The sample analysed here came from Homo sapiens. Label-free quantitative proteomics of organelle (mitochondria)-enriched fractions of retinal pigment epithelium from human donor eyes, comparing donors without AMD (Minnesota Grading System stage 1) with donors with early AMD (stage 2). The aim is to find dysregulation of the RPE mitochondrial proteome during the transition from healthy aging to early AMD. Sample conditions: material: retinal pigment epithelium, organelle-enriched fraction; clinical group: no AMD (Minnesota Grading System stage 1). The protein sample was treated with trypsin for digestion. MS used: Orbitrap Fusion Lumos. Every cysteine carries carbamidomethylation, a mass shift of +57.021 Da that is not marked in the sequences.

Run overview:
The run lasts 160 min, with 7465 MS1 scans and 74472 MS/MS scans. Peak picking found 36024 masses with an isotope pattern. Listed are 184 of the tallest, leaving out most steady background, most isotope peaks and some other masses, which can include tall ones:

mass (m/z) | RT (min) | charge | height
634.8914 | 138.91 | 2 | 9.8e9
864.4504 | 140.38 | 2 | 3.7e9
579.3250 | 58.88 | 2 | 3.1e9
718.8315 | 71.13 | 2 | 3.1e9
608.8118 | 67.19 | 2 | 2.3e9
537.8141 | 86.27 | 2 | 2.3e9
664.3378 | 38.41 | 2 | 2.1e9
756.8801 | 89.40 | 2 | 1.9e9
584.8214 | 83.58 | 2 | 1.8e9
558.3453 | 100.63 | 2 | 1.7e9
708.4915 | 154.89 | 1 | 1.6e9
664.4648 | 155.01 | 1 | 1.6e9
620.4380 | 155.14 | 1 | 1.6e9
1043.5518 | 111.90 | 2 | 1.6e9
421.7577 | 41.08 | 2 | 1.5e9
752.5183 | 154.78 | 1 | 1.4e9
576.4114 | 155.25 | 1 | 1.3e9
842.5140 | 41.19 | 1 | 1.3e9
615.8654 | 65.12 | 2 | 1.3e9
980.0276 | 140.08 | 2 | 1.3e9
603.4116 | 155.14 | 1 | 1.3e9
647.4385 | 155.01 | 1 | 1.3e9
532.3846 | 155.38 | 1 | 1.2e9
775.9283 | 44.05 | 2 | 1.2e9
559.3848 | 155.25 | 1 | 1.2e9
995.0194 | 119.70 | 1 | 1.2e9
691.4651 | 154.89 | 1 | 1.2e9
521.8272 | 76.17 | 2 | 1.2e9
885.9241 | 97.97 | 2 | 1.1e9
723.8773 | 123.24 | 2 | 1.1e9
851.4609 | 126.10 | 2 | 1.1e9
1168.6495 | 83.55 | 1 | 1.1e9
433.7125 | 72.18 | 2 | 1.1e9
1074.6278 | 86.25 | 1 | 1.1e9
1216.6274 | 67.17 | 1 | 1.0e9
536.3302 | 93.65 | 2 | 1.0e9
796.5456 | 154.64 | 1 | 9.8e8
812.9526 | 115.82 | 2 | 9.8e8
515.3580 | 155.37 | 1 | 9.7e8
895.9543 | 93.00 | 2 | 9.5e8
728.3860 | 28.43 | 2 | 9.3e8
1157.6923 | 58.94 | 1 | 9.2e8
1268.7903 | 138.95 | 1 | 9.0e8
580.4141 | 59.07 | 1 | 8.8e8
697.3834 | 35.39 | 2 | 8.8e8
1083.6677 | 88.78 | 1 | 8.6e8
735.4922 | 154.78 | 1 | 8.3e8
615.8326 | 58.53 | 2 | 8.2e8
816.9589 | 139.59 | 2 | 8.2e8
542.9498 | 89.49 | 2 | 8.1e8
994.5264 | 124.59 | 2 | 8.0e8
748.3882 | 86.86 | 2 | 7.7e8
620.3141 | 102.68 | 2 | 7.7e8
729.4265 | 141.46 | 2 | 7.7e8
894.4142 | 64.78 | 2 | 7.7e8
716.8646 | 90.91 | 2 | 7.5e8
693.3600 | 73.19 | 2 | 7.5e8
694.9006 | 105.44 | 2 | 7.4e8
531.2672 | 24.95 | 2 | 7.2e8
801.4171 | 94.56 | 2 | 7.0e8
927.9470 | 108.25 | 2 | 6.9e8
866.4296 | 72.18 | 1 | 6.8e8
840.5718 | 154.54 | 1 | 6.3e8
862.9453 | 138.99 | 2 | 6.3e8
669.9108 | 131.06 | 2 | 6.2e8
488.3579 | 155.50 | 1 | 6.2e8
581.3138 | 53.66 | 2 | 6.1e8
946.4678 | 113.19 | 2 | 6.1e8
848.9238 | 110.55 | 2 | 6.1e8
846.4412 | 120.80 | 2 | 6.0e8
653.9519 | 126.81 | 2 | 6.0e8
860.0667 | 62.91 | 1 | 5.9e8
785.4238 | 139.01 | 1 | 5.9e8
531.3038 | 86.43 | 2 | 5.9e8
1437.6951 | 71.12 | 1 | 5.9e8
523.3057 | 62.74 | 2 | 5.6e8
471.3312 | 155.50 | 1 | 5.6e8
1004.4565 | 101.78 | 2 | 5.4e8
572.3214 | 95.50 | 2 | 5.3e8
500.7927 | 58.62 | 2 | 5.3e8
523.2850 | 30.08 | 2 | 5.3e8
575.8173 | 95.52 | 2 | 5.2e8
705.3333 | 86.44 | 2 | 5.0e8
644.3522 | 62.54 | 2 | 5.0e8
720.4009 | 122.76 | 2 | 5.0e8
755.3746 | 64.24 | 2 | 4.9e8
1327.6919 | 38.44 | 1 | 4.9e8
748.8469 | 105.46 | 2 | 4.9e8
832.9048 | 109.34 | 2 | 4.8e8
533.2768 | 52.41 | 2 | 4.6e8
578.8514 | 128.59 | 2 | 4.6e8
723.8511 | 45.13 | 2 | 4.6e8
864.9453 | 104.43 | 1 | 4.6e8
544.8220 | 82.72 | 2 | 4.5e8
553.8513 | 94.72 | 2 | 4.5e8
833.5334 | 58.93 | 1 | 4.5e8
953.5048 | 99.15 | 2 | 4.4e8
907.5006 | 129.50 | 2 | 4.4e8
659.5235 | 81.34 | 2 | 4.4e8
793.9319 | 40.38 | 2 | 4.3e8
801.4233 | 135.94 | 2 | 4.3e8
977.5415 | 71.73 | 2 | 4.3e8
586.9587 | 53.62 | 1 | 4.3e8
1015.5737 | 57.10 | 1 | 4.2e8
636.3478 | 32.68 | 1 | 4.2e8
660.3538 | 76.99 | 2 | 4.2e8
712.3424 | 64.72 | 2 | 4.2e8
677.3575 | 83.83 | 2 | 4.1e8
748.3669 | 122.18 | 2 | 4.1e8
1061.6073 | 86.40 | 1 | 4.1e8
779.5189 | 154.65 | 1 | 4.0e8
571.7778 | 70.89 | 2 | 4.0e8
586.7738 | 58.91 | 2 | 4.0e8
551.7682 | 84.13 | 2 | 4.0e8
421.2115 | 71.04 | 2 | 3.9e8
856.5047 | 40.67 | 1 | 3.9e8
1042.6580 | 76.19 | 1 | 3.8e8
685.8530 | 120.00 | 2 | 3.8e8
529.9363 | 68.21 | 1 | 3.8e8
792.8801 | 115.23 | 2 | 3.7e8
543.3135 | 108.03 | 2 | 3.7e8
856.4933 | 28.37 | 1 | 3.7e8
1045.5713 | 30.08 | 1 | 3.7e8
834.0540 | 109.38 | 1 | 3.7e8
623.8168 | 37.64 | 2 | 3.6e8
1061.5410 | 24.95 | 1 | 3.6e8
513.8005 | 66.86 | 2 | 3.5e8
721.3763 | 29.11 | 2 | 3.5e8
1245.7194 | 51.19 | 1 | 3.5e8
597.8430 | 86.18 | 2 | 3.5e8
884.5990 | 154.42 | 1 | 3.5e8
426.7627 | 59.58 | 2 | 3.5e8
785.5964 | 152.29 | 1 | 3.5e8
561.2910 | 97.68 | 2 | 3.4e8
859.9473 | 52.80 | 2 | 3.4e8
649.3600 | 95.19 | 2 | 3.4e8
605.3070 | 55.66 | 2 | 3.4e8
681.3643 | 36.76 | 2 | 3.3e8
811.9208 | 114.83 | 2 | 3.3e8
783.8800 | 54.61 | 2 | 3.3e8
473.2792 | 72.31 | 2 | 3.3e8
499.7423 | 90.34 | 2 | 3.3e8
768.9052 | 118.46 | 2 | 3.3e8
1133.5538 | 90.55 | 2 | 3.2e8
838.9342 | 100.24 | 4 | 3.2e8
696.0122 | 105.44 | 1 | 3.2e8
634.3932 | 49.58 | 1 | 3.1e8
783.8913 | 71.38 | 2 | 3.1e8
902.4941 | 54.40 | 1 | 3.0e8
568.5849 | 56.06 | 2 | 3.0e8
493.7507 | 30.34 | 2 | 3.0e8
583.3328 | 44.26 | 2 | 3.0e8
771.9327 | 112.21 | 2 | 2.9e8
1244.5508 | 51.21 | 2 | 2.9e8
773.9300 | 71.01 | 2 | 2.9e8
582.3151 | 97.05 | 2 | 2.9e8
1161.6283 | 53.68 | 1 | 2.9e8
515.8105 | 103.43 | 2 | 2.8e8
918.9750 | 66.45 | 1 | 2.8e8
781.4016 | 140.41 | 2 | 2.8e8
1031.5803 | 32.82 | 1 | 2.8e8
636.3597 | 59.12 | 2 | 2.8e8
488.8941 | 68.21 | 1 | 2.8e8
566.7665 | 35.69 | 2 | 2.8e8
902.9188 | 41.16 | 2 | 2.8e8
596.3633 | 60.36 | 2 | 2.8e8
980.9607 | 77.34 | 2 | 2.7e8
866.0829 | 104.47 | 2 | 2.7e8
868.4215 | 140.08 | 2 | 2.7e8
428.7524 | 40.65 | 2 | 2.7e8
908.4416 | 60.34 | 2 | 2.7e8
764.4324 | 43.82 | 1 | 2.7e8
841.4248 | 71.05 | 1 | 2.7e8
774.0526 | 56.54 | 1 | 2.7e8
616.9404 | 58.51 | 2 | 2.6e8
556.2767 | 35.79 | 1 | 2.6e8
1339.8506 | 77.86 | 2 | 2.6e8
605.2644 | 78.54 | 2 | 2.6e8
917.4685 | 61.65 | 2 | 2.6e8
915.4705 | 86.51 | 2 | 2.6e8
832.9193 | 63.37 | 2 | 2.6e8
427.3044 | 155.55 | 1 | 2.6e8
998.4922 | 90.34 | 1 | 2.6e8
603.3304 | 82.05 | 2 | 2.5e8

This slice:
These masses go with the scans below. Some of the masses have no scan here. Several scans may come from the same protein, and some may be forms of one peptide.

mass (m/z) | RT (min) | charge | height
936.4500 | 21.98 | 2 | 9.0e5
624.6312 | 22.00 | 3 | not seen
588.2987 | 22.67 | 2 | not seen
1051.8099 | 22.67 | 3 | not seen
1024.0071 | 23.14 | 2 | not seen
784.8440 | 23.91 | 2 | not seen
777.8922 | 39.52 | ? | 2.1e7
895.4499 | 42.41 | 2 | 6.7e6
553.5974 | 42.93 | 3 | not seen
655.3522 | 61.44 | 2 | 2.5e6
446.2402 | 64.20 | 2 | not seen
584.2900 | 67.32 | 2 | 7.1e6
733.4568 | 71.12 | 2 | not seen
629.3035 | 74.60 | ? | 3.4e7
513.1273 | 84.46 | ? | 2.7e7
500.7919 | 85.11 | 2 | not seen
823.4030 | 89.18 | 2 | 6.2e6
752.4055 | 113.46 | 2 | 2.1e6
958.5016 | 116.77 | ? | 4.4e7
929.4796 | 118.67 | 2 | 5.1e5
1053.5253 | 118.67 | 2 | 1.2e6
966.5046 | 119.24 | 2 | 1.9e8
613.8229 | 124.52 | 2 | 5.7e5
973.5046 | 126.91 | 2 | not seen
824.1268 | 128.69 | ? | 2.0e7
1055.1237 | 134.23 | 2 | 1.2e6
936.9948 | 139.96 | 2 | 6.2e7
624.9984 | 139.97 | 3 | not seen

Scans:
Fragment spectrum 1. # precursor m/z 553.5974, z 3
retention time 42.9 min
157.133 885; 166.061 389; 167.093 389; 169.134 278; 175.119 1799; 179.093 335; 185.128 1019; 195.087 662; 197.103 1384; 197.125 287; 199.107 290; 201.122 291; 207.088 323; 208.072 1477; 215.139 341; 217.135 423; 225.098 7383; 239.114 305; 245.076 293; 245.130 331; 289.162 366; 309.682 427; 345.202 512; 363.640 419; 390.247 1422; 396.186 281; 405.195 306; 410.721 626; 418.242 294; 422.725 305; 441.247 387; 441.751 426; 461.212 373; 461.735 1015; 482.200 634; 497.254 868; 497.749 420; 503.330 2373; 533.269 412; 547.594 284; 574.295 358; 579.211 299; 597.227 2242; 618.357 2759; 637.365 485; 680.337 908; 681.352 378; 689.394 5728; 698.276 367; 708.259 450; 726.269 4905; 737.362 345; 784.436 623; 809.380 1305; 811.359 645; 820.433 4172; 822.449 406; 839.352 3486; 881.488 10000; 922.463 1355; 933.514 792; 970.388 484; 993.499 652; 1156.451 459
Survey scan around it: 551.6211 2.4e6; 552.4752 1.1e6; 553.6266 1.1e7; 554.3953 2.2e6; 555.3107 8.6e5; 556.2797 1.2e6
Best hit: HSEQDELMADISKR
Est. probability: 99%
Peak annotations:
* 175.12 = y1 +R
* 390.25 = y3 +SK
* 503.33 = y4 +I
* 618.36 = y5 +D
* 309.68 = y5(2+)
* 689.39 = y6 +A
* 345.20 = y6(2+)
* 820.43 = y7 +M
* 410.72 = y7(2+)
* 933.51 = y8 +L
* 225.10 = b2 +HS
* 482.20 = b4 +EQ
* 597.23 = b5 +D
* 726.27 = b6 +E
* 363.64 = b6(2+)
* 839.35 = b7 +L
* 970.39 = b8 +M
* 1156.45 = b10 +AD
* 207.09 = b2-H2O
* 579.21 = b5-H2O
* 708.26 = b6-H2O
* 197.10 = a2
* 698.28 = a6
* 811.36 = a7
* 547.59 = precursor-H2O(3+)
* 201.12 = int IS
* 245.08 = int DE
* 245.13 = int LM

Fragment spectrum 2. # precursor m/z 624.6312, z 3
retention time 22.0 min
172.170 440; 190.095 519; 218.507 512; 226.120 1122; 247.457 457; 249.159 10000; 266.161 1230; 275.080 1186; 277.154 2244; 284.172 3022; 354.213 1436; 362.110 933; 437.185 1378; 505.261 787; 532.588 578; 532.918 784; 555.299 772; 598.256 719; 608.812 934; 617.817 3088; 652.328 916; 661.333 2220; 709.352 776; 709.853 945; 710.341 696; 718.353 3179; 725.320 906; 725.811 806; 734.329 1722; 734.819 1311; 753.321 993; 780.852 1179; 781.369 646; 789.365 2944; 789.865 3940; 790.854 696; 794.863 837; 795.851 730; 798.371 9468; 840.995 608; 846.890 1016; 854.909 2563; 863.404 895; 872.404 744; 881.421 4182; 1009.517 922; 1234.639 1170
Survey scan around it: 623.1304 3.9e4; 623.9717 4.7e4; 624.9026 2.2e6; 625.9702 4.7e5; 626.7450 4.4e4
Best hit: YLCNSPQKPNDRDHK
Est. probability: 99%
Peak annotations:
* 284.17 = y2 +HK
* 555.30 = y4 +RD
* 881.42 = y7 +PND
* 1009.52 = y8 +K
* 505.26 = y8(2+)
* 1234.64 = y10 +PQ
* 617.82 = y10(2+)
* 661.33 = y11(2+) +S
* 718.35 = y12(2+) +N
* 798.37 = y13(2+) +C
* 854.91 = y14(2+) +L
* 277.15 = b2 +YL
* 437.19 = b3 +C
* 794.86 = b13(2+)
* 266.16 = y2-H2O
* 608.81 = y10-H2O(2+)
* 709.35 = y12-H2O(2+)
* 789.37 = y13-H2O(2+)
* 249.16 = a2
* 226.12 = int PQ
* 275.08 = int CN
* 354.21 = int PQK
* 362.11 = int CNS
* 598.26 = int PNDRD
* 709.85 = y12-H2O(2+) M+1
* 789.87 = y13-H2O(2+) M+1

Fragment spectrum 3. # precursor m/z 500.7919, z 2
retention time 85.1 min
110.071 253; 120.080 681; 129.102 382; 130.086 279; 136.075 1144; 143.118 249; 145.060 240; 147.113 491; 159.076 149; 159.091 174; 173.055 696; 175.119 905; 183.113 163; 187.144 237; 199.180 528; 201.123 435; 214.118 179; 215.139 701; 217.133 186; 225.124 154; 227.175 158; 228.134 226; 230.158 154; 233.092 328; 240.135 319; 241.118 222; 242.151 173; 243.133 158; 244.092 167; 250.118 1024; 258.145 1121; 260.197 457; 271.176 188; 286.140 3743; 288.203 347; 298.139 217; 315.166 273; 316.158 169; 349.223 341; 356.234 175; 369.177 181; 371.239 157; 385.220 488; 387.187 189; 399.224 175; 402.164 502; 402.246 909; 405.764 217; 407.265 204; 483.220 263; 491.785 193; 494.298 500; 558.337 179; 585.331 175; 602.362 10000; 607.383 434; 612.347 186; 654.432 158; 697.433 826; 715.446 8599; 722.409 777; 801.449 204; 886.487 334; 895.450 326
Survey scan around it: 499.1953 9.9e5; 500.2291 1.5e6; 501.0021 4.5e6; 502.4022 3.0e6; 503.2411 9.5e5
Best hit: DGLLTVNLR
Est. probability: 99%
Peak annotations:
* 175.12 = y1 +R
* 288.20 = y2 +L
* 402.25 = y3 +N
* 602.36 = y5 +TV
* 715.45 = y6 +L
* 173.06 = b2 +DG
* 286.14 = b3 +L
* 399.22 = b4 +L
* 271.18 = y2-NH3
* 385.22 = y3-NH3
* 585.33 = y5-NH3
* 697.43 = y6-H2O
* 349.22 = y6-H2O(2+)
* 405.76 = y7-H2O(2+)
* 145.06 = a2
* 258.15 = a3
* 491.79 = precursor-H2O(2+)
* 183.11 = int TV-H2O
* 187.14 = int LT-CO
* 199.18 = int LL-CO
* 201.12 = int TV
* 214.12 = int VN
* 215.14 = int LT
* 227.18 = int LL
* 228.13 = int NL
* 315.17 = int TVN

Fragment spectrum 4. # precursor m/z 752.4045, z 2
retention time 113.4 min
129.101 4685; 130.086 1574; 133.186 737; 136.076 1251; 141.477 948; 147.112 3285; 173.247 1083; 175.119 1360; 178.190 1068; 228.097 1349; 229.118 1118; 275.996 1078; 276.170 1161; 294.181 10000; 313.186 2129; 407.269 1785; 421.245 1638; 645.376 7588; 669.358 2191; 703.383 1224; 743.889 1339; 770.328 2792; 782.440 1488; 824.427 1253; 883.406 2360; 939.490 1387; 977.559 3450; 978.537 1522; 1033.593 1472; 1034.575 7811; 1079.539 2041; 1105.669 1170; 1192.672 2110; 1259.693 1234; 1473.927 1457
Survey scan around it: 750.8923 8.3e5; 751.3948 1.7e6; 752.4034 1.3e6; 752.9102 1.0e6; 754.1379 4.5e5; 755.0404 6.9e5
Best hit: [+42.0106]-GDPSKQDILTIFK
Est. probability: 99%
Peak annotations:
* 147.11 = y1 +K
* 294.18 = y2 +F
* 407.27 = y3 +I
* 977.56 = y8
* 1105.67 = y9 +K
* 1192.67 = y10 +S
* 645.38 = y11(2+) +P
* 770.33 = b7
* 883.41 = b8 +I
* 129.10 = y1-H2O
* 130.09 = y1-NH3
* 276.17 = y2-H2O
* 1079.54 = b10-H2O
* 743.89 = precursor-NH3(2+)
* 229.12 = int DI
* 313.19 = int PSK
* 669.36 = int PSKQDI

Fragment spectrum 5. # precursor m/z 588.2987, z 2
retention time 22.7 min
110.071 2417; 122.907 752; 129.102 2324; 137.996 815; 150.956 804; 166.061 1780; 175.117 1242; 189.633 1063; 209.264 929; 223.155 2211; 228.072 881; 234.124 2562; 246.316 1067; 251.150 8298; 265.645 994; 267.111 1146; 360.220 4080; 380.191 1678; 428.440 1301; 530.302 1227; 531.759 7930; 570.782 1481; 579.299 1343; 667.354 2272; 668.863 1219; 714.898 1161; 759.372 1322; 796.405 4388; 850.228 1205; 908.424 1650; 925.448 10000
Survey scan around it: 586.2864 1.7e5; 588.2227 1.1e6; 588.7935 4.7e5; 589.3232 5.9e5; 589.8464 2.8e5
Best hit: LHEEHINAGR
Est. probability: 99%
Peak annotations:
* 175.12 = y1 +R
* 530.30 = y5
* 667.35 = y6 +H
* 796.41 = y7 +E
* 925.45 = y8 +E
* 531.76 = y9(2+) +H
* 251.15 = b2 +LH
* 380.19 = b3 +E
* 759.37 = b6 +EHI
* 908.42 = y8-NH3
* 223.16 = a2
* 579.30 = precursor-H2O(2+)
* 110.07 = imm. H

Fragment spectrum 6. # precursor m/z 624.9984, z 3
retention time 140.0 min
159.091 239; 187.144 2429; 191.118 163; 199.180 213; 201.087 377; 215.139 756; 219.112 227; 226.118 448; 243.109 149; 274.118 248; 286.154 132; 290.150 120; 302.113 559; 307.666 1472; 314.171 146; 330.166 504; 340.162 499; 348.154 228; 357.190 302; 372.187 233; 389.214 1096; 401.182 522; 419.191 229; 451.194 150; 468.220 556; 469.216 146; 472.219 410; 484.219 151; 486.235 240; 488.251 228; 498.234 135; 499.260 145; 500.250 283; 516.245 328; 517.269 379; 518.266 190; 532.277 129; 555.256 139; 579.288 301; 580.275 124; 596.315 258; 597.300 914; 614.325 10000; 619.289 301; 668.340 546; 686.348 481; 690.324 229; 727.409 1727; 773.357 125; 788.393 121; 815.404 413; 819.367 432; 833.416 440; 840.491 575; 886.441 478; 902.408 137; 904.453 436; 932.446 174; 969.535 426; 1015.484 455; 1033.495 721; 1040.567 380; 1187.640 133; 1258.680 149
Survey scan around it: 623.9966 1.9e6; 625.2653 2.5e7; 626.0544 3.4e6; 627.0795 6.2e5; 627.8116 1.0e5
Best hit: TIDWVAFAEIIPQNQK
Est. probability: 99%
Peak annotations:
* 389.21 = y3 +NQK
* 517.27 = y4 +Q
* 614.33 = y5 +P
* 307.67 = y5(2+)
* 727.41 = y6 +I
* 840.49 = y7 +I
* 969.54 = y8 +E
* 1040.57 = y9 +A
* 1187.64 = y10 +F
* 1258.68 = y11 +A
* 215.14 = b2 +TI
* 330.17 = b3 +D
* 516.25 = b4 +W
* 686.35 = b6 +VA
* 833.42 = b7 +F
* 904.45 = b8 +A
* 1033.50 = b9 +E
* 372.19 = y3-NH3
* 499.26 = y4-H2O
* 500.25 = y4-NH3
* 498.23 = b4-H2O
* 597.30 = b5-H2O
* 668.34 = b6-H2O
* 815.40 = b7-H2O
* 886.44 = b8-H2O
* 1015.48 = b9-H2O
* 187.14 = a2
* 488.25 = a4
* 191.12 = int AF-CO
* 201.09 = int AE
* 219.11 = int AF
* 226.12 = int PQ
* 243.11 = int QN
* 274.12 = int DW-CO
* 286.15 = int WV
* 290.15 = int AFA
* 302.11 = int DW
* 314.17 = int AEI
* 340.16 = int PQN
* 348.15 = int FAE
* 357.19 = int WVA
* 401.18 = int DWV
* 419.19 = int AFAE
* 468.22 = int PQNQ
* 472.22 = int DWVA
* 159.09 = imm. W

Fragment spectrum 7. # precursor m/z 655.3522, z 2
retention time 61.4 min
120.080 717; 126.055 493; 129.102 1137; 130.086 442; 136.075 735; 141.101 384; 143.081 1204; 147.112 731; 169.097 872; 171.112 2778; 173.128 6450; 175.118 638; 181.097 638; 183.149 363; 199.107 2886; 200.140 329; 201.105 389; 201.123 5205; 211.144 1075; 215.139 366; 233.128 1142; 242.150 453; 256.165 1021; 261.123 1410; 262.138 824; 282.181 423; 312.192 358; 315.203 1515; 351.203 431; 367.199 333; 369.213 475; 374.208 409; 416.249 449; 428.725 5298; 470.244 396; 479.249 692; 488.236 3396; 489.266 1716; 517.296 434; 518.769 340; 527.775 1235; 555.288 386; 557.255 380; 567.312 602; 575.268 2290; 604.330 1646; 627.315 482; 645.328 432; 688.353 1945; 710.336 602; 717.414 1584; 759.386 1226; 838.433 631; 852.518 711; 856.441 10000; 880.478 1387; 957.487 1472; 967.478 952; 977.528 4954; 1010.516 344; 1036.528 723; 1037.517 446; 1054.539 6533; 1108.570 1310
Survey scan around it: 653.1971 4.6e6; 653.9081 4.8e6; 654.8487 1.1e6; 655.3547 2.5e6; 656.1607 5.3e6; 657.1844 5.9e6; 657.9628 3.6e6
Best hit: AALPTPALSPEDK
Est. probability: 99%
Peak annotations:
* 147.11 = y1 +K
* 262.14 = y2 +D
* 488.24 = y4 +PE
* 575.27 = y5 +S
* 688.35 = y6 +L
* 759.39 = y7 +A
* 856.44 = y8 +P
* 428.73 = y8(2+)
* 957.49 = y9 +T
* 479.25 = y9(2+)
* 1054.54 = y10 +P
* 527.78 = y10(2+)
* 143.08 = b2 +AA
* 256.17 = b3 +L
* 129.10 = y1-H2O
* 130.09 = y1-NH3
* 557.26 = y5-H2O
* 838.43 = y8-H2O
* 470.24 = y9-H2O(2+)
* 1036.53 = y10-H2O
* 1037.52 = y10-NH3
* 518.77 = y10-H2O(2+)
* 141.10 = int PA-CO
* 169.10 = int PA
* 171.11 = int PT-CO
* 181.10 = int PT-H2O
* 183.15 = int LP-CO
* 199.11 = int PT
* 211.14 = int LP
* 282.18 = int ALP
* 312.19 = int LPT
* 367.20 = int PTPA
* 369.21 = int PALS
* 567.31 = int PTPALS
Likely co-fragmented peptide: TVMPYISTTPAK, 2+, precursor 654.85. Ions: b2 201.12, y3 315.20, y4 416.25, y5 517.30, y6 604.33, y7 717.41, y8 880.48, y9 977.53, y10 1108.57

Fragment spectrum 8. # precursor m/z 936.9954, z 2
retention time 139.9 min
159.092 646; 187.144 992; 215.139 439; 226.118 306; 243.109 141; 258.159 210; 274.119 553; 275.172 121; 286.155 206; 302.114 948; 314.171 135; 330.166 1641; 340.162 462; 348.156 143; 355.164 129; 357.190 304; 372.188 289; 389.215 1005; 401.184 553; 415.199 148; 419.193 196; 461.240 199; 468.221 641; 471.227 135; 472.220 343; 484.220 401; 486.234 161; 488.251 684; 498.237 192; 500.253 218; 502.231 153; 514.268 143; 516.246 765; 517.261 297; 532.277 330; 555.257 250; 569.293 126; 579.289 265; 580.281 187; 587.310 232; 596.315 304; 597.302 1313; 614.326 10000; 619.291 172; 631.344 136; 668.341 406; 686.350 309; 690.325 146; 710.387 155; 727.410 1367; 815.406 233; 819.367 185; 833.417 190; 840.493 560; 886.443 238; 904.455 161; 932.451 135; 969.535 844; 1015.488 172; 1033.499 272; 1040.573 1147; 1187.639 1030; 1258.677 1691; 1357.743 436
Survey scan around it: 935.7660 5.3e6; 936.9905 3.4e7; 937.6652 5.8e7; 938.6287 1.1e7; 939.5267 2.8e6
The same neutral mass as scan 6, in a different charge state and at about the same time. Shared peaks include that scan's y3, y5, y6, y7, y8, y9, y10 and y11.
Best hit: TIDWVAFAEIIPQNQK
Est. probability: 99%
Peak annotations:
* 275.17 = y2 +QK
* 389.22 = y3 +N
* 614.33 = y5 +PQ
* 727.41 = y6 +I
* 840.49 = y7 +I
* 969.54 = y8 +E
* 1040.57 = y9 +A
* 1187.64 = y10 +F
* 1258.68 = y11 +A
* 1357.74 = y12 +V
* 215.14 = b2 +TI
* 330.17 = b3 +D
* 516.25 = b4 +W
* 686.35 = b6 +VA
* 833.42 = b7 +F
* 904.46 = b8 +A
* 1033.50 = b9 +E
* 372.19 = y3-NH3
* 710.39 = y6-NH3
* 498.24 = b4-H2O
* 597.30 = b5-H2O
* 668.34 = b6-H2O
* 815.41 = b7-H2O
* 886.44 = b8-H2O
* 1015.49 = b9-H2O
* 187.14 = a2
* 488.25 = a4
* 226.12 = int PQ
* 243.11 = int QN
* 258.16 = int WV-CO
* 274.12 = int DW-CO
* 286.16 = int WV
* 302.11 = int DW
* 314.17 = int AEI
* 340.16 = int PQN
* 348.16 = int FAE
* 357.19 = int WVA
* 401.18 = int DWV
* 415.20 = int IDW
* 419.19 = int AFAE
* 461.24 = int FAEI
* 468.22 = int PQNQ
* 472.22 = int DWVA
* 514.27 = int IDWV
* 159.09 = imm. W

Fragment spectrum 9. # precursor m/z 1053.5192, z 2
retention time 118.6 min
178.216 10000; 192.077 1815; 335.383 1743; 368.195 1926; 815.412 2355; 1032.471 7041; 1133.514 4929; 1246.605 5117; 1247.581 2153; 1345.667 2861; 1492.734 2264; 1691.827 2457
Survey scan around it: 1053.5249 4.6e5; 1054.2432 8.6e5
Best hit: MPSVAQFVLTPSTEVCSPR
Est. probability: 90%
Peak annotations:
* 1032.47 = y9
* 1133.51 = y10 +T
* 1246.61 = y11 +L
* 1345.67 = y12 +V
* 1492.73 = y13 +F
* 1691.83 = y15 +AQ

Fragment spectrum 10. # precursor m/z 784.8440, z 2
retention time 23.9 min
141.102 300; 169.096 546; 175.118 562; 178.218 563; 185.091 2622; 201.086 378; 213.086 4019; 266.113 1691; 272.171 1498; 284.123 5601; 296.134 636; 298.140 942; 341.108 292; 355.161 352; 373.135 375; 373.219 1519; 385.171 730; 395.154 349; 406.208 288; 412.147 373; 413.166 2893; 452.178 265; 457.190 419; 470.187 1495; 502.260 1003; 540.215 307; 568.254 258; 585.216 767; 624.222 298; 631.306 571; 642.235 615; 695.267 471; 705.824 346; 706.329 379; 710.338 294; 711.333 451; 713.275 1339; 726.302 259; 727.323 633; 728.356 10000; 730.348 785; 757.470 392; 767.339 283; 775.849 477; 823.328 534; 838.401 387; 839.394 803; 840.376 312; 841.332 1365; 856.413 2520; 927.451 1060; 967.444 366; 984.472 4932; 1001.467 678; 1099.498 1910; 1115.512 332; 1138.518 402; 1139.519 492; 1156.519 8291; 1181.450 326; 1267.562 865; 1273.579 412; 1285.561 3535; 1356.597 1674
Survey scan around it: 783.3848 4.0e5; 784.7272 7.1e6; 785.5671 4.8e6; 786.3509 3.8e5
Best hit: DPAEGDGAQPEETPR
Est. probability: 99%
Peak annotations:
* 175.12 = y1 +R
* 272.17 = y2 +P
* 373.22 = y3 +T
* 502.26 = y4 +E
* 631.31 = y5 +E
* 728.36 = y6 +P
* 856.41 = y7 +Q
* 927.45 = y8 +A
* 984.47 = y9 +G
* 1099.50 = y10 +D
* 1156.52 = y11 +G
* 1285.56 = y12 +E
* 1356.60 = y13 +A
* 727.32 = y14(2+) +P
* 213.09 = b2 +DP
* 284.12 = b3 +A
* 413.17 = b4 +E
* 470.19 = b5 +G
* 585.22 = b6 +D
* 642.24 = b7 +G
* 713.28 = b8 +A
* 841.33 = b9 +Q
* 711.33 = y6-NH3
* 838.40 = y7-H2O
* 839.39 = y7-NH3
* 967.44 = y9-NH3
* 1138.52 = y11-H2O
* 1267.56 = y12-H2O
* 266.11 = b3-H2O
* 395.15 = b4-H2O
* 452.18 = b5-H2O
* 624.22 = b7-H2O
* 695.27 = b8-H2O
* 185.09 = a2
* 385.17 = a4
* 141.10 = int PA-CO
* 169.10 = int PA
* 201.09 = int AE
* 298.14 = int PAE
* 355.16 = int QPE
* 373.14 = int AEGD
* 457.19 = int PEET
* 1139.52 = y11-H2O M+1

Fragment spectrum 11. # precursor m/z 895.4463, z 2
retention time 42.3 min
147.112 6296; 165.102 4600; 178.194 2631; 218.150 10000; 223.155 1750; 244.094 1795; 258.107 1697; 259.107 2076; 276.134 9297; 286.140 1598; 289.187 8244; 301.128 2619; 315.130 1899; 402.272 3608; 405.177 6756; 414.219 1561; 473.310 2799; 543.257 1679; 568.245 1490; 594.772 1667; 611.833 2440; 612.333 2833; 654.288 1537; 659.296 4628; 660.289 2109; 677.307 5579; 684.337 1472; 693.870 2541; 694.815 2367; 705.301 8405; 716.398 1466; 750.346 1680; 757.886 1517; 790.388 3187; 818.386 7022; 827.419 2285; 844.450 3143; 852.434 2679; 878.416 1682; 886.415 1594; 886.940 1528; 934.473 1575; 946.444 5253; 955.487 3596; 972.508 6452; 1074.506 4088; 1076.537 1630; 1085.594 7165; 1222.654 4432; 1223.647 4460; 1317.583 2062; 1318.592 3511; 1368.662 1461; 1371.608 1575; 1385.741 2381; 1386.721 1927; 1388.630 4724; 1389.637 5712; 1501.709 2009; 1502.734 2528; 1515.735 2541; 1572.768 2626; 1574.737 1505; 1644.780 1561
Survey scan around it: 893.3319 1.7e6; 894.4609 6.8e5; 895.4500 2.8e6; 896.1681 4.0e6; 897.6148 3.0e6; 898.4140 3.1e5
Best hit: FQEYHIQQNEALAAK
Est. probability: 99%
Peak annotations:
* 147.11 = y1 +K
* 218.15 = y2 +A
* 289.19 = y3 +A
* 402.27 = y4 +L
* 473.31 = y5 +A
* 716.40 = y7 +NE
* 844.45 = y8 +Q
* 972.51 = y9 +Q
* 1085.59 = y10 +I
* 1222.65 = y11 +H
* 611.83 = y11(2+)
* 1385.74 = y12 +Y
* 757.89 = y13(2+) +E
* 276.13 = b2 +FQ
* 405.18 = b3 +E
* 568.25 = b4 +Y
* 705.30 = b5 +H
* 818.39 = b6 +I
* 946.44 = b7 +Q
* 1074.51 = b8 +Q
* 594.77 = b9(2+) +N
* 1317.58 = b10 +E
* 659.30 = b10(2+)
* 1388.63 = b11 +A
* 694.82 = b11(2+)
* 1501.71 = b12 +L
* 1572.77 = b13 +A
* 827.42 = y8-NH3
* 414.22 = y8-NH3(2+)
* 955.49 = y9-NH3
* 259.11 = b2-NH3
* 1371.61 = b11-NH3
* 677.31 = a5
* 790.39 = a6
* 886.94 = precursor-NH3(2+)
* 244.09 = int NE
* 258.11 = int QE
* 301.13 = int YH
* 315.13 = int NEA
* 543.26 = int EYHI
* 612.33 = y11(2+) M+1
* 1223.65 = y11 M+1
* 1389.64 = b11 M+1

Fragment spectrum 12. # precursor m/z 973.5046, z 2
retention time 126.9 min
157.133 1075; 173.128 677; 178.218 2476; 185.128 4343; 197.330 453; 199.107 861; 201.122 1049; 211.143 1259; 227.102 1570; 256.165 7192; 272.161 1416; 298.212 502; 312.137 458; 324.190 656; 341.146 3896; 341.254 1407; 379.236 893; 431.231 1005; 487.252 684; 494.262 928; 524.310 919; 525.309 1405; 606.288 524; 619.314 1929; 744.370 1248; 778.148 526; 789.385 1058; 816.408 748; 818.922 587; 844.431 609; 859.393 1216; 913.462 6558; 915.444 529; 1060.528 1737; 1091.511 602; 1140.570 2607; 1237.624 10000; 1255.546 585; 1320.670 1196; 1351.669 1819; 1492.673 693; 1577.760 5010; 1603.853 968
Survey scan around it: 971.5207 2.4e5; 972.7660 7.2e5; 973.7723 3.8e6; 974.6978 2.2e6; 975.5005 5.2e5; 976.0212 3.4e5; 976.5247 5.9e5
Best hit: unknown

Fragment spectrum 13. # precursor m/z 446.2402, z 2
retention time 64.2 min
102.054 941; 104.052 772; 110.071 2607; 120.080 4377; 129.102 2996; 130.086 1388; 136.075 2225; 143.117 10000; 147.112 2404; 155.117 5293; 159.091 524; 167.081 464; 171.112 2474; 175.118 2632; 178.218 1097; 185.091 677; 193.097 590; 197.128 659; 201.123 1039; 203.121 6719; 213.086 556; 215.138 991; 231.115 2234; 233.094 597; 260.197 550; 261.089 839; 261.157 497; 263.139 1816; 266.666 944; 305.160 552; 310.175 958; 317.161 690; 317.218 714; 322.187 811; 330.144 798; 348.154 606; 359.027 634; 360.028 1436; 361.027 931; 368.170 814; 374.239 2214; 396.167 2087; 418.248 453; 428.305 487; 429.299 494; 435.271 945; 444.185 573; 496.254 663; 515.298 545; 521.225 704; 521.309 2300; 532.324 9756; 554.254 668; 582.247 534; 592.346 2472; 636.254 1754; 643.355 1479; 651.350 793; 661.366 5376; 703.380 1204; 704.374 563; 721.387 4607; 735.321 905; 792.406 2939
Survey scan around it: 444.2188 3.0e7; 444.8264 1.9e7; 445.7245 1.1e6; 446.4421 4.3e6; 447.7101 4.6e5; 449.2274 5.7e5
Best hit: VMEPLFR
Est. probability: 99%
Peak annotations:
* 175.12 = y1 +R
* 322.19 = y2 +F
* 435.27 = y3 +L
* 532.32 = y4 +P
* 266.67 = y4(2+)
* 661.37 = y5 +E
* 792.41 = y6 +M
* 231.12 = b2 +VM
* 305.16 = y2-NH3
* 418.25 = y3-NH3
* 515.30 = y4-NH3
* 643.36 = y5-H2O
* 203.12 = a2
* 102.05 = imm. E
* 104.05 = imm. M
* 120.08 = imm. F

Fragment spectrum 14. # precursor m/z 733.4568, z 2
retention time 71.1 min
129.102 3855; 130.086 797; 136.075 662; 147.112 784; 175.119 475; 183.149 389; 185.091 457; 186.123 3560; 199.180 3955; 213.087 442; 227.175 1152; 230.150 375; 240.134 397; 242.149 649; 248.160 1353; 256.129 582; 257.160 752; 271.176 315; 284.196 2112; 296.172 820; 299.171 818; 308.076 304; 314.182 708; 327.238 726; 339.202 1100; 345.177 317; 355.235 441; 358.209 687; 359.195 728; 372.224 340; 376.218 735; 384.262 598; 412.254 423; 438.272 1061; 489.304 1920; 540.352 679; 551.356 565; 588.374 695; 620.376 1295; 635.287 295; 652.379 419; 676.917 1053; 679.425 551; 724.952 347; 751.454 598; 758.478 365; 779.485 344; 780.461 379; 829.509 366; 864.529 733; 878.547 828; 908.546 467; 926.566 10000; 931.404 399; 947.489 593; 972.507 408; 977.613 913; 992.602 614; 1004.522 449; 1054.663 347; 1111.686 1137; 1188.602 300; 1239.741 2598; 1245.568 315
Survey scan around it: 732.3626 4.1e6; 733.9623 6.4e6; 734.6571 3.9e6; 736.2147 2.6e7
Best hit: IIGAGKPAAVVLQTK
Est. probability: 99%
Peak annotations:
* 147.11 = y1 +K
* 248.16 = y2 +T
* 376.22 = y3 +Q
* 489.30 = y4 +L
* 588.37 = y5 +V
* 758.48 = y7 +AV
* 829.51 = y8 +A
* 926.57 = y9 +P
* 1054.66 = y10 +K
* 1111.69 = y11 +G
* 1239.74 = y13 +GA
* 620.38 = y13(2+)
* 676.92 = y14(2+) +I
* 227.18 = b2 +II
* 284.20 = b3 +G
* 355.24 = b4 +A
* 412.25 = b5 +G
* 540.35 = b6 +K
* 779.49 = b9 +PAA
* 878.55 = b10 +V
* 977.61 = b11 +V
* 129.10 = y1-H2O
* 130.09 = y1-NH3
* 230.15 = y2-H2O
* 358.21 = y3-H2O
* 359.20 = y3-NH3
* 908.55 = y9-H2O
* 199.18 = a2
* 327.24 = a4
* 384.26 = a5
* 724.95 = precursor-NH3(2+)
* 186.12 = int GK
* 240.13 = int PAA
* 242.15 = int LQ
* 257.16 = int AGK
* 299.17 = int IGAG
* 314.18 = int GAGK
* 339.20 = int PAAV
* 438.27 = int PAAVV
* 551.36 = int PAAVVL

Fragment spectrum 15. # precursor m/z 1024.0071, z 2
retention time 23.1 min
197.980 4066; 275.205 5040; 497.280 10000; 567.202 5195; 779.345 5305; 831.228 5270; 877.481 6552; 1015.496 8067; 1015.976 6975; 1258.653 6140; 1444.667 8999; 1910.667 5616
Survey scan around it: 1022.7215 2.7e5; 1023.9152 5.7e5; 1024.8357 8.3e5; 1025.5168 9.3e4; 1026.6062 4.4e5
Best hit: RKPDYEPVENTDEAQKK
Est. probability: 60%
Peak annotations:
* 275.21 = y2 +KK
* 497.28 = b4
* 1444.67 = b12
* 1015.50 = precursor-NH3(2+)

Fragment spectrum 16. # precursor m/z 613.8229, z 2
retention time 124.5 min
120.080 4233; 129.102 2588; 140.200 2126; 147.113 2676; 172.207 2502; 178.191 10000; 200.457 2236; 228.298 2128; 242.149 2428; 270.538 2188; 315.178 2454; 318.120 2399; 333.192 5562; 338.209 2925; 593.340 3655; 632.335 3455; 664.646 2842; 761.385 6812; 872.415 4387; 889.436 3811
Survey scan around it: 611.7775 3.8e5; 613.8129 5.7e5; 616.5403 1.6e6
Best hit: [-17.0265]-QLLQEAEVWK
Est. probability: 99%
Peak annotations:
* 147.11 = y1 +K
* 333.19 = y2 +W
* 632.34 = y5 +AEV
* 761.39 = y6 +E
* 889.44 = y7 +Q
* 338.21 = b3 +[-17.0265]-QLL
* 129.10 = y1-H2O
* 872.42 = y7-NH3
* 242.15 = int LQ

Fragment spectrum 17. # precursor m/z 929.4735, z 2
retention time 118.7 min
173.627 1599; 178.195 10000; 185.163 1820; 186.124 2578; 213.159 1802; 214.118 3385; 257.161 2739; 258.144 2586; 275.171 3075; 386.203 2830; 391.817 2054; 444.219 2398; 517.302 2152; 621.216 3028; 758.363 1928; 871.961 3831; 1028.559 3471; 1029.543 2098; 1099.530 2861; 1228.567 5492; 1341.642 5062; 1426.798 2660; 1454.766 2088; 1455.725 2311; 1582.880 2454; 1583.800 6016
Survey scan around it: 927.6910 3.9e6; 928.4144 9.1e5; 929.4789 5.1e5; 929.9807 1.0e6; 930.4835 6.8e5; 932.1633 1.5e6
Best hit: DIRDLLEEDELLEQK
Est. probability: 90%
Peak annotations:
* 275.17 = y2 +QK
* 517.30 = y4 +LE
* 871.96 = y14(2+)
* 1099.53 = b9
* 1228.57 = b10 +E
* 1341.64 = b11 +L
* 1454.77 = b12 +L
* 1583.80 = b13 +E
* 257.16 = y2-H2O
* 258.14 = y2-NH3
* 386.20 = y3-H2O
* 1455.73 = y12-H2O

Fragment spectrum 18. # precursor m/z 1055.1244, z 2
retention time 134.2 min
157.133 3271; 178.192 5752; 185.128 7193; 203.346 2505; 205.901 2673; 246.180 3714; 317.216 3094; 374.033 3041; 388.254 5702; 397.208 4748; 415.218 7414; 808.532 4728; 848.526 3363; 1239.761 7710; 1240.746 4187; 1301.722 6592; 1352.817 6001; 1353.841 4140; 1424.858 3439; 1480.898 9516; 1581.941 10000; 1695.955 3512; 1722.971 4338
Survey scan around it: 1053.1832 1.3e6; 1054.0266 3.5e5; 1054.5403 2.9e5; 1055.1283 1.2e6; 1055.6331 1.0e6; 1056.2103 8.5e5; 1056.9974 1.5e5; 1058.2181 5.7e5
Best hit: ALETLTGALFQRPPLIAAVK
Est. probability: 99%
Peak annotations:
* 246.18 = y2 +VK
* 317.22 = y3 +A
* 388.25 = y4 +A
* 808.53 = y8
* 1239.76 = y11 +FQR
* 1352.82 = y12 +L
* 1480.90 = y14 +GA
* 1581.94 = y15 +T
* 185.13 = b2 +AL
* 415.22 = b4 +ET
* 1301.72 = b12
* 397.21 = b4-H2O
* 157.13 = a2

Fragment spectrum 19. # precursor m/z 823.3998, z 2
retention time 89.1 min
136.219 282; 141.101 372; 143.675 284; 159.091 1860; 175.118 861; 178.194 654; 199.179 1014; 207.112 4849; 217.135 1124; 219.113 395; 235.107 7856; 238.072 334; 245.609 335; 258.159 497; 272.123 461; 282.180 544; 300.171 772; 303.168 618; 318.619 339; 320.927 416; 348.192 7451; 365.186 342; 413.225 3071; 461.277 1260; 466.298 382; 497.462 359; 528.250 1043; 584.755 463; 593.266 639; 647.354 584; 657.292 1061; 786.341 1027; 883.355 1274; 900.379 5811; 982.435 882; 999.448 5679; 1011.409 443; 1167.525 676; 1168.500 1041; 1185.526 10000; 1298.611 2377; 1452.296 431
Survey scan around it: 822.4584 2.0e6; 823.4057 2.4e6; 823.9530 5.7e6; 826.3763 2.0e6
Best hit: SFLIWVNEEDHTR
Est. probability: 99%
Peak annotations:
* 175.12 = y1 +R
* 413.23 = y3 +HT
* 528.25 = y4 +D
* 657.29 = y5 +E
* 786.34 = y6 +E
* 900.38 = y7 +N
* 999.45 = y8 +V
* 1185.53 = y9 +W
* 593.27 = y9(2+)
* 1298.61 = y10 +I
* 235.11 = b2 +SF
* 348.19 = b3 +L
* 461.28 = b4 +I
* 647.35 = b5 +W
* 883.36 = y7-NH3
* 1167.53 = y9-H2O
* 1168.50 = y9-NH3
* 584.76 = y9-NH3(2+)
* 207.11 = a2
* 300.17 = int IW
* 159.09 = imm. W

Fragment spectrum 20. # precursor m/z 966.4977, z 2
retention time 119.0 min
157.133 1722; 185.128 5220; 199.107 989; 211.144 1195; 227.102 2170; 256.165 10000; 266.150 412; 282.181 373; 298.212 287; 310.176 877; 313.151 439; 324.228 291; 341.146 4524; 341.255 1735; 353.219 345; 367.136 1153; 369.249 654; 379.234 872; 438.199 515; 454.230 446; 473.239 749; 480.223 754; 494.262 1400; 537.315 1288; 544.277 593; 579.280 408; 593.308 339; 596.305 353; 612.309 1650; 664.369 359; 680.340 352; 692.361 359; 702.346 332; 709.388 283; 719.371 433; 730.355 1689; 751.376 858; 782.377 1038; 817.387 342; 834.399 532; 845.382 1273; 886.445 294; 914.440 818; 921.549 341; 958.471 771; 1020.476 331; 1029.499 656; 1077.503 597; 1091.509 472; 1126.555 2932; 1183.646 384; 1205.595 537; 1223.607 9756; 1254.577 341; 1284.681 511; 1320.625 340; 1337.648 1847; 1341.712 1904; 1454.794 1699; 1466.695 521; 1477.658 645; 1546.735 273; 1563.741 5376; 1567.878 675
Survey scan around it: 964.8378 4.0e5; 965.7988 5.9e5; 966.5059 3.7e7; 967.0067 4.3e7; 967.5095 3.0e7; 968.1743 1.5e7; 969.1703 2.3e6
Best hit: LAALPENPPAIDWAYYK
Est. probability: 99%
Peak annotations:
* 310.18 = y2 +YK
* 473.24 = y3 +Y
* 544.28 = y4 +A
* 730.36 = y5 +W
* 845.38 = y6 +D
* 958.47 = y7 +I
* 1029.50 = y8 +A
* 1126.56 = y9 +P
* 1223.61 = y10 +P
* 612.31 = y10(2+)
* 1337.65 = y11 +N
* 1466.70 = y12 +E
* 1563.74 = y13 +P
* 782.38 = y13(2+)
* 185.13 = b2 +LA
* 256.17 = b3 +A
* 369.25 = b4 +L
* 709.39 = b7 +PEN
* 1205.60 = y10-H2O
* 1320.63 = y11-NH3
* 692.36 = b7-NH3
* 157.13 = a2
* 341.26 = a4
* 199.11 = int PE-CO
* 211.14 = int LP
* 227.10 = int PE
* 266.15 = int PPA
* 282.18 = int ALP
* 341.15 = int PEN
* 353.22 = int AALP
* 379.23 = int PPAI
* 438.20 = int PENP
* 454.23 = int LPEN
* 494.26 = int PPAID
* 680.34 = int PPAIDW

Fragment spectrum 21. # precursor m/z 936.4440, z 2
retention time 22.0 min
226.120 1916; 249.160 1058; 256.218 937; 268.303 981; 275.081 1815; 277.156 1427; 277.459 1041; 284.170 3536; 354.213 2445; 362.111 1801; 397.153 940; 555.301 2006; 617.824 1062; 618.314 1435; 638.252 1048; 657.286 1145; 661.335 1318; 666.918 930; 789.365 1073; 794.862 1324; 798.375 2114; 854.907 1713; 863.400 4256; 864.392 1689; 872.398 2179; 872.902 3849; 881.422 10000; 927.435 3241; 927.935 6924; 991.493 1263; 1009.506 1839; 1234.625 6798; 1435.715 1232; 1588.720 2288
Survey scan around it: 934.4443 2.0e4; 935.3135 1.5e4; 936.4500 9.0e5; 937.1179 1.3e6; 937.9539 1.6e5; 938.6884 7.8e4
The same neutral mass as scan 2, in a different charge state and at about the same time. Shared peaks include that scan's y4, y7, y8, y10, y10(2+), y11(2+), y13(2+) and y14(2+).
Best hit: YLCNSPQKPNDRDHK
Est. probability: 99%
Peak annotations:
* 284.17 = y2 +HK
* 555.30 = y4 +RD
* 881.42 = y7 +PND
* 1009.51 = y8 +K
* 1234.63 = y10 +PQ
* 617.82 = y10(2+)
* 661.34 = y11(2+) +S
* 1435.72 = y12 +N
* 798.38 = y13(2+) +C
* 854.91 = y14(2+) +L
* 277.16 = b2 +YL
* 638.25 = b5 +CNS
* 1588.72 = b13
* 794.86 = b13(2+)
* 863.40 = b14(2+) +H
* 864.39 = y7-NH3
* 991.49 = y8-H2O
* 789.37 = y13-H2O(2+)
* 249.16 = a2
* 927.44 = precursor-H2O(2+)
* 927.94 = precursor-NH3(2+)
* 226.12 = int PQ
* 275.08 = int CN
* 354.21 = int PQK
* 362.11 = int CNS

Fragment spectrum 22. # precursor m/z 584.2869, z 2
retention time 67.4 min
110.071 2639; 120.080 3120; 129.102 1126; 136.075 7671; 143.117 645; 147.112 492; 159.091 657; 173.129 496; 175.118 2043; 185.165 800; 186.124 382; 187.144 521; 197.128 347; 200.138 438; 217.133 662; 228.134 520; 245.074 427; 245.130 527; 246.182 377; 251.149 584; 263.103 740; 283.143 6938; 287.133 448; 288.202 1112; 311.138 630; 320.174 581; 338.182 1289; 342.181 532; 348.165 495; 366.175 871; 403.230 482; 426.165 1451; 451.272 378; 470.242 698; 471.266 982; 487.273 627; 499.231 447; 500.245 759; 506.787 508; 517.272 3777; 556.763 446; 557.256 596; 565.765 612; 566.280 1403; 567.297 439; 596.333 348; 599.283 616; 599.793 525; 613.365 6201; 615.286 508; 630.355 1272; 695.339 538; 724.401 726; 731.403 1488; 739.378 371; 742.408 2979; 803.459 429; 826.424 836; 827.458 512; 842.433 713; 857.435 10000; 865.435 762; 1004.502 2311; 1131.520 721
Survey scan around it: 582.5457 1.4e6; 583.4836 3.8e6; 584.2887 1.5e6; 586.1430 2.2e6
Best hit: YFDEPVELR
Est. probability: 99%
Peak annotations:
* 175.12 = y1 +R
* 288.20 = y2 +L
* 613.37 = y5 +PVE
* 742.41 = y6 +E
* 857.44 = y7 +D
* 1004.50 = y8 +F
* 311.14 = b2 +YF
* 426.17 = b3 +D
* 596.33 = y5-NH3
* 724.40 = y6-H2O
* 283.14 = a2
* 197.13 = int PV
* 245.07 = int DE
* 263.10 = int FD
* 120.08 = imm. F
* 136.08 = imm. Y

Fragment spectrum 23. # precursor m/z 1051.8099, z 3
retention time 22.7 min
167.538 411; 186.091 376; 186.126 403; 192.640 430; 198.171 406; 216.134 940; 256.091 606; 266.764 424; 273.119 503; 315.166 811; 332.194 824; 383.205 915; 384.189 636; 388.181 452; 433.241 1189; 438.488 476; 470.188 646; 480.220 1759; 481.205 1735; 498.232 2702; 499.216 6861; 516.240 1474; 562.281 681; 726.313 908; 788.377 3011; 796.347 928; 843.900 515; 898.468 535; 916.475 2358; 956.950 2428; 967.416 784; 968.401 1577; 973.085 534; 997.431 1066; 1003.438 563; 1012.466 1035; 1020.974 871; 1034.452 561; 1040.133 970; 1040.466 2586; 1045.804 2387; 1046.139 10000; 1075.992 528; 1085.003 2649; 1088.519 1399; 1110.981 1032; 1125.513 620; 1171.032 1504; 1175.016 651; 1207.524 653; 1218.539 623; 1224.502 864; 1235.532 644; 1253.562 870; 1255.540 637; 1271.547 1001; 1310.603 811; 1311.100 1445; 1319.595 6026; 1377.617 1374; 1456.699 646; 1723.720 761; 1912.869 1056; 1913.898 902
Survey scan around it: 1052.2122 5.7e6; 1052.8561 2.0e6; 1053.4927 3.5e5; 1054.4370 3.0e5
Best hit: QGSKDPAEGDGAQPEETPRDGDKPEETQGK
Est. probability: 99%
Peak annotations:
* 332.19 = y3 +QGK
* 433.24 = y4 +T
* 562.28 = y5 +E
* 788.38 = y7 +PE
* 916.48 = y8 +K
* 1088.52 = y10 +GD
* 1456.70 = y13 +PRD
* 843.90 = y15(2+) +ET
* 1912.87 = y17 +PE
* 956.95 = y17(2+)
* 1020.97 = y18(2+) +Q
* 1085.00 = y20(2+) +GA
* 1171.03 = y22(2+) +GD
* 1319.60 = y25(2+) +PAE
* 273.12 = b3 +QGS
* 516.24 = b5 +KD
* 315.17 = y3-NH3
* 898.47 = y8-H2O
* 1012.47 = y18-NH3(2+)
* 1075.99 = y20-H2O(2+)
* 1310.60 = y25-H2O(2+)
* 256.09 = b3-NH3
* 383.21 = b4-H2O
* 384.19 = b4-NH3
* 498.23 = b5-H2O
* 499.22 = b5-NH3
* 796.35 = b8-NH3
* 967.42 = b10-H2O
* 968.40 = b10-NH3
* 1224.50 = b13-NH3
* 1175.02 = b23-NH3(2+)
* 1045.80 = precursor-H2O(3+)
* 1046.14 = precursor-NH3(3+)
* 216.13 = int SK
* 388.18 = int GSKD
* 470.19 = int PAEGD
* 1311.10 = y25-H2O(2+) M+1

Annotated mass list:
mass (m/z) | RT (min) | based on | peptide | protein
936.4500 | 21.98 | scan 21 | YLCNSPQKPNDRDHK | SLC27A2
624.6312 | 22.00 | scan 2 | YLCNSPQKPNDRDHK | SLC27A2
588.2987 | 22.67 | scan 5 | LHEEHINAGR | STX17
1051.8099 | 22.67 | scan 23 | QGSKDPAEGDGAQPEETPRDGDKPEETQGK | GANAB
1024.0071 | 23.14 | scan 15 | RKPDYEPVENTDEAQKK (uncertain) | ARFGAP3, if the peptide is right
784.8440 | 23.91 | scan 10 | DPAEGDGAQPEETPR | GANAB
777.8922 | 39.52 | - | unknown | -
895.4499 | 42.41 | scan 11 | FQEYHIQQNEALAAK | TIMM9
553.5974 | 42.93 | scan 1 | HSEQDELMADISKR | MIA2
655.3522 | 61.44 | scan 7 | AALPTPALSPEDK | PTPN23
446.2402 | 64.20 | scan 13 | VMEPLFR | PPP2R5D
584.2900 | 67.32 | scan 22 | YFDEPVELR | ARFGAP3
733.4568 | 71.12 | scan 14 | IIGAGKPAAVVLQTK | GANAB
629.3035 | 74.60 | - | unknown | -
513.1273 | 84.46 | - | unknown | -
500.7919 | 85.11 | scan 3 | DGLLTVNLR | PLEKHB1
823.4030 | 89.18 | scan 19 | SFLIWVNEEDHTR | CKMT1A
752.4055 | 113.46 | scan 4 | [+42.0106]-GDPSKQDILTIFK | ARFGAP3
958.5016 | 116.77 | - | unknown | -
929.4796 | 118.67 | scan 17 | DIRDLLEEDELLEQK | PTPN23
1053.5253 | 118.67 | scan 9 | MPSVAQFVLTPSTEVCSPR | AP5Z1
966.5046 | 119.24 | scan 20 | LAALPENPPAIDWAYYK | ATP5PD
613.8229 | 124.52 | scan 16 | [-17.0265]-QLLQEAEVWK | MIA2 (or a close relative)
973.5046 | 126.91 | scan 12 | unknown | -
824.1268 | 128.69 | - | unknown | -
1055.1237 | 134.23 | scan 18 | ALETLTGALFQRPPLIAAVK | DKC1
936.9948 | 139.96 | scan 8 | TIDWVAFAEIIPQNQK | ATP5PD
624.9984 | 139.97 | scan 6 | TIDWVAFAEIIPQNQK | ATP5PD

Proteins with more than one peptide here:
- Scans 1 and 16: 2 peptides of Melanoma inhibitory activity protein 2 (MIA2, Q96PC5). These scans cover residues 767-780 and 832-841 of its 1412 residues. 1 of the peptides could also come from a close relative.
- Scans 4 and 22: 2 peptides of ADP-ribosylation factor GTPase-activating protein 3 (ARFGAP3, Q9NP61). These scans cover residues 2-14 and 356-364 of its 516 residues. Scan 15 may belong here too.
- Scans 6, 8 and 20: 2 peptides of ATP synthase peripheral stalk subunit d, mitochondrial (ATP5PD, O75947). These scans cover residues 10-25 and 42-58 of its 161 residues.
- Scans 7 and 17: 2 peptides of Tyrosine-protein phosphatase non-receptor type 23 (PTPN23, Q9H3S7). These scans cover residues 458-472 and 538-550 of its 1636 residues.
- Scans 10, 14 and 23: 3 peptides of Neutral alpha-glucosidase AB (GANAB, Q14697). These scans cover residues 188-217 and 894-908 of its 944 residues.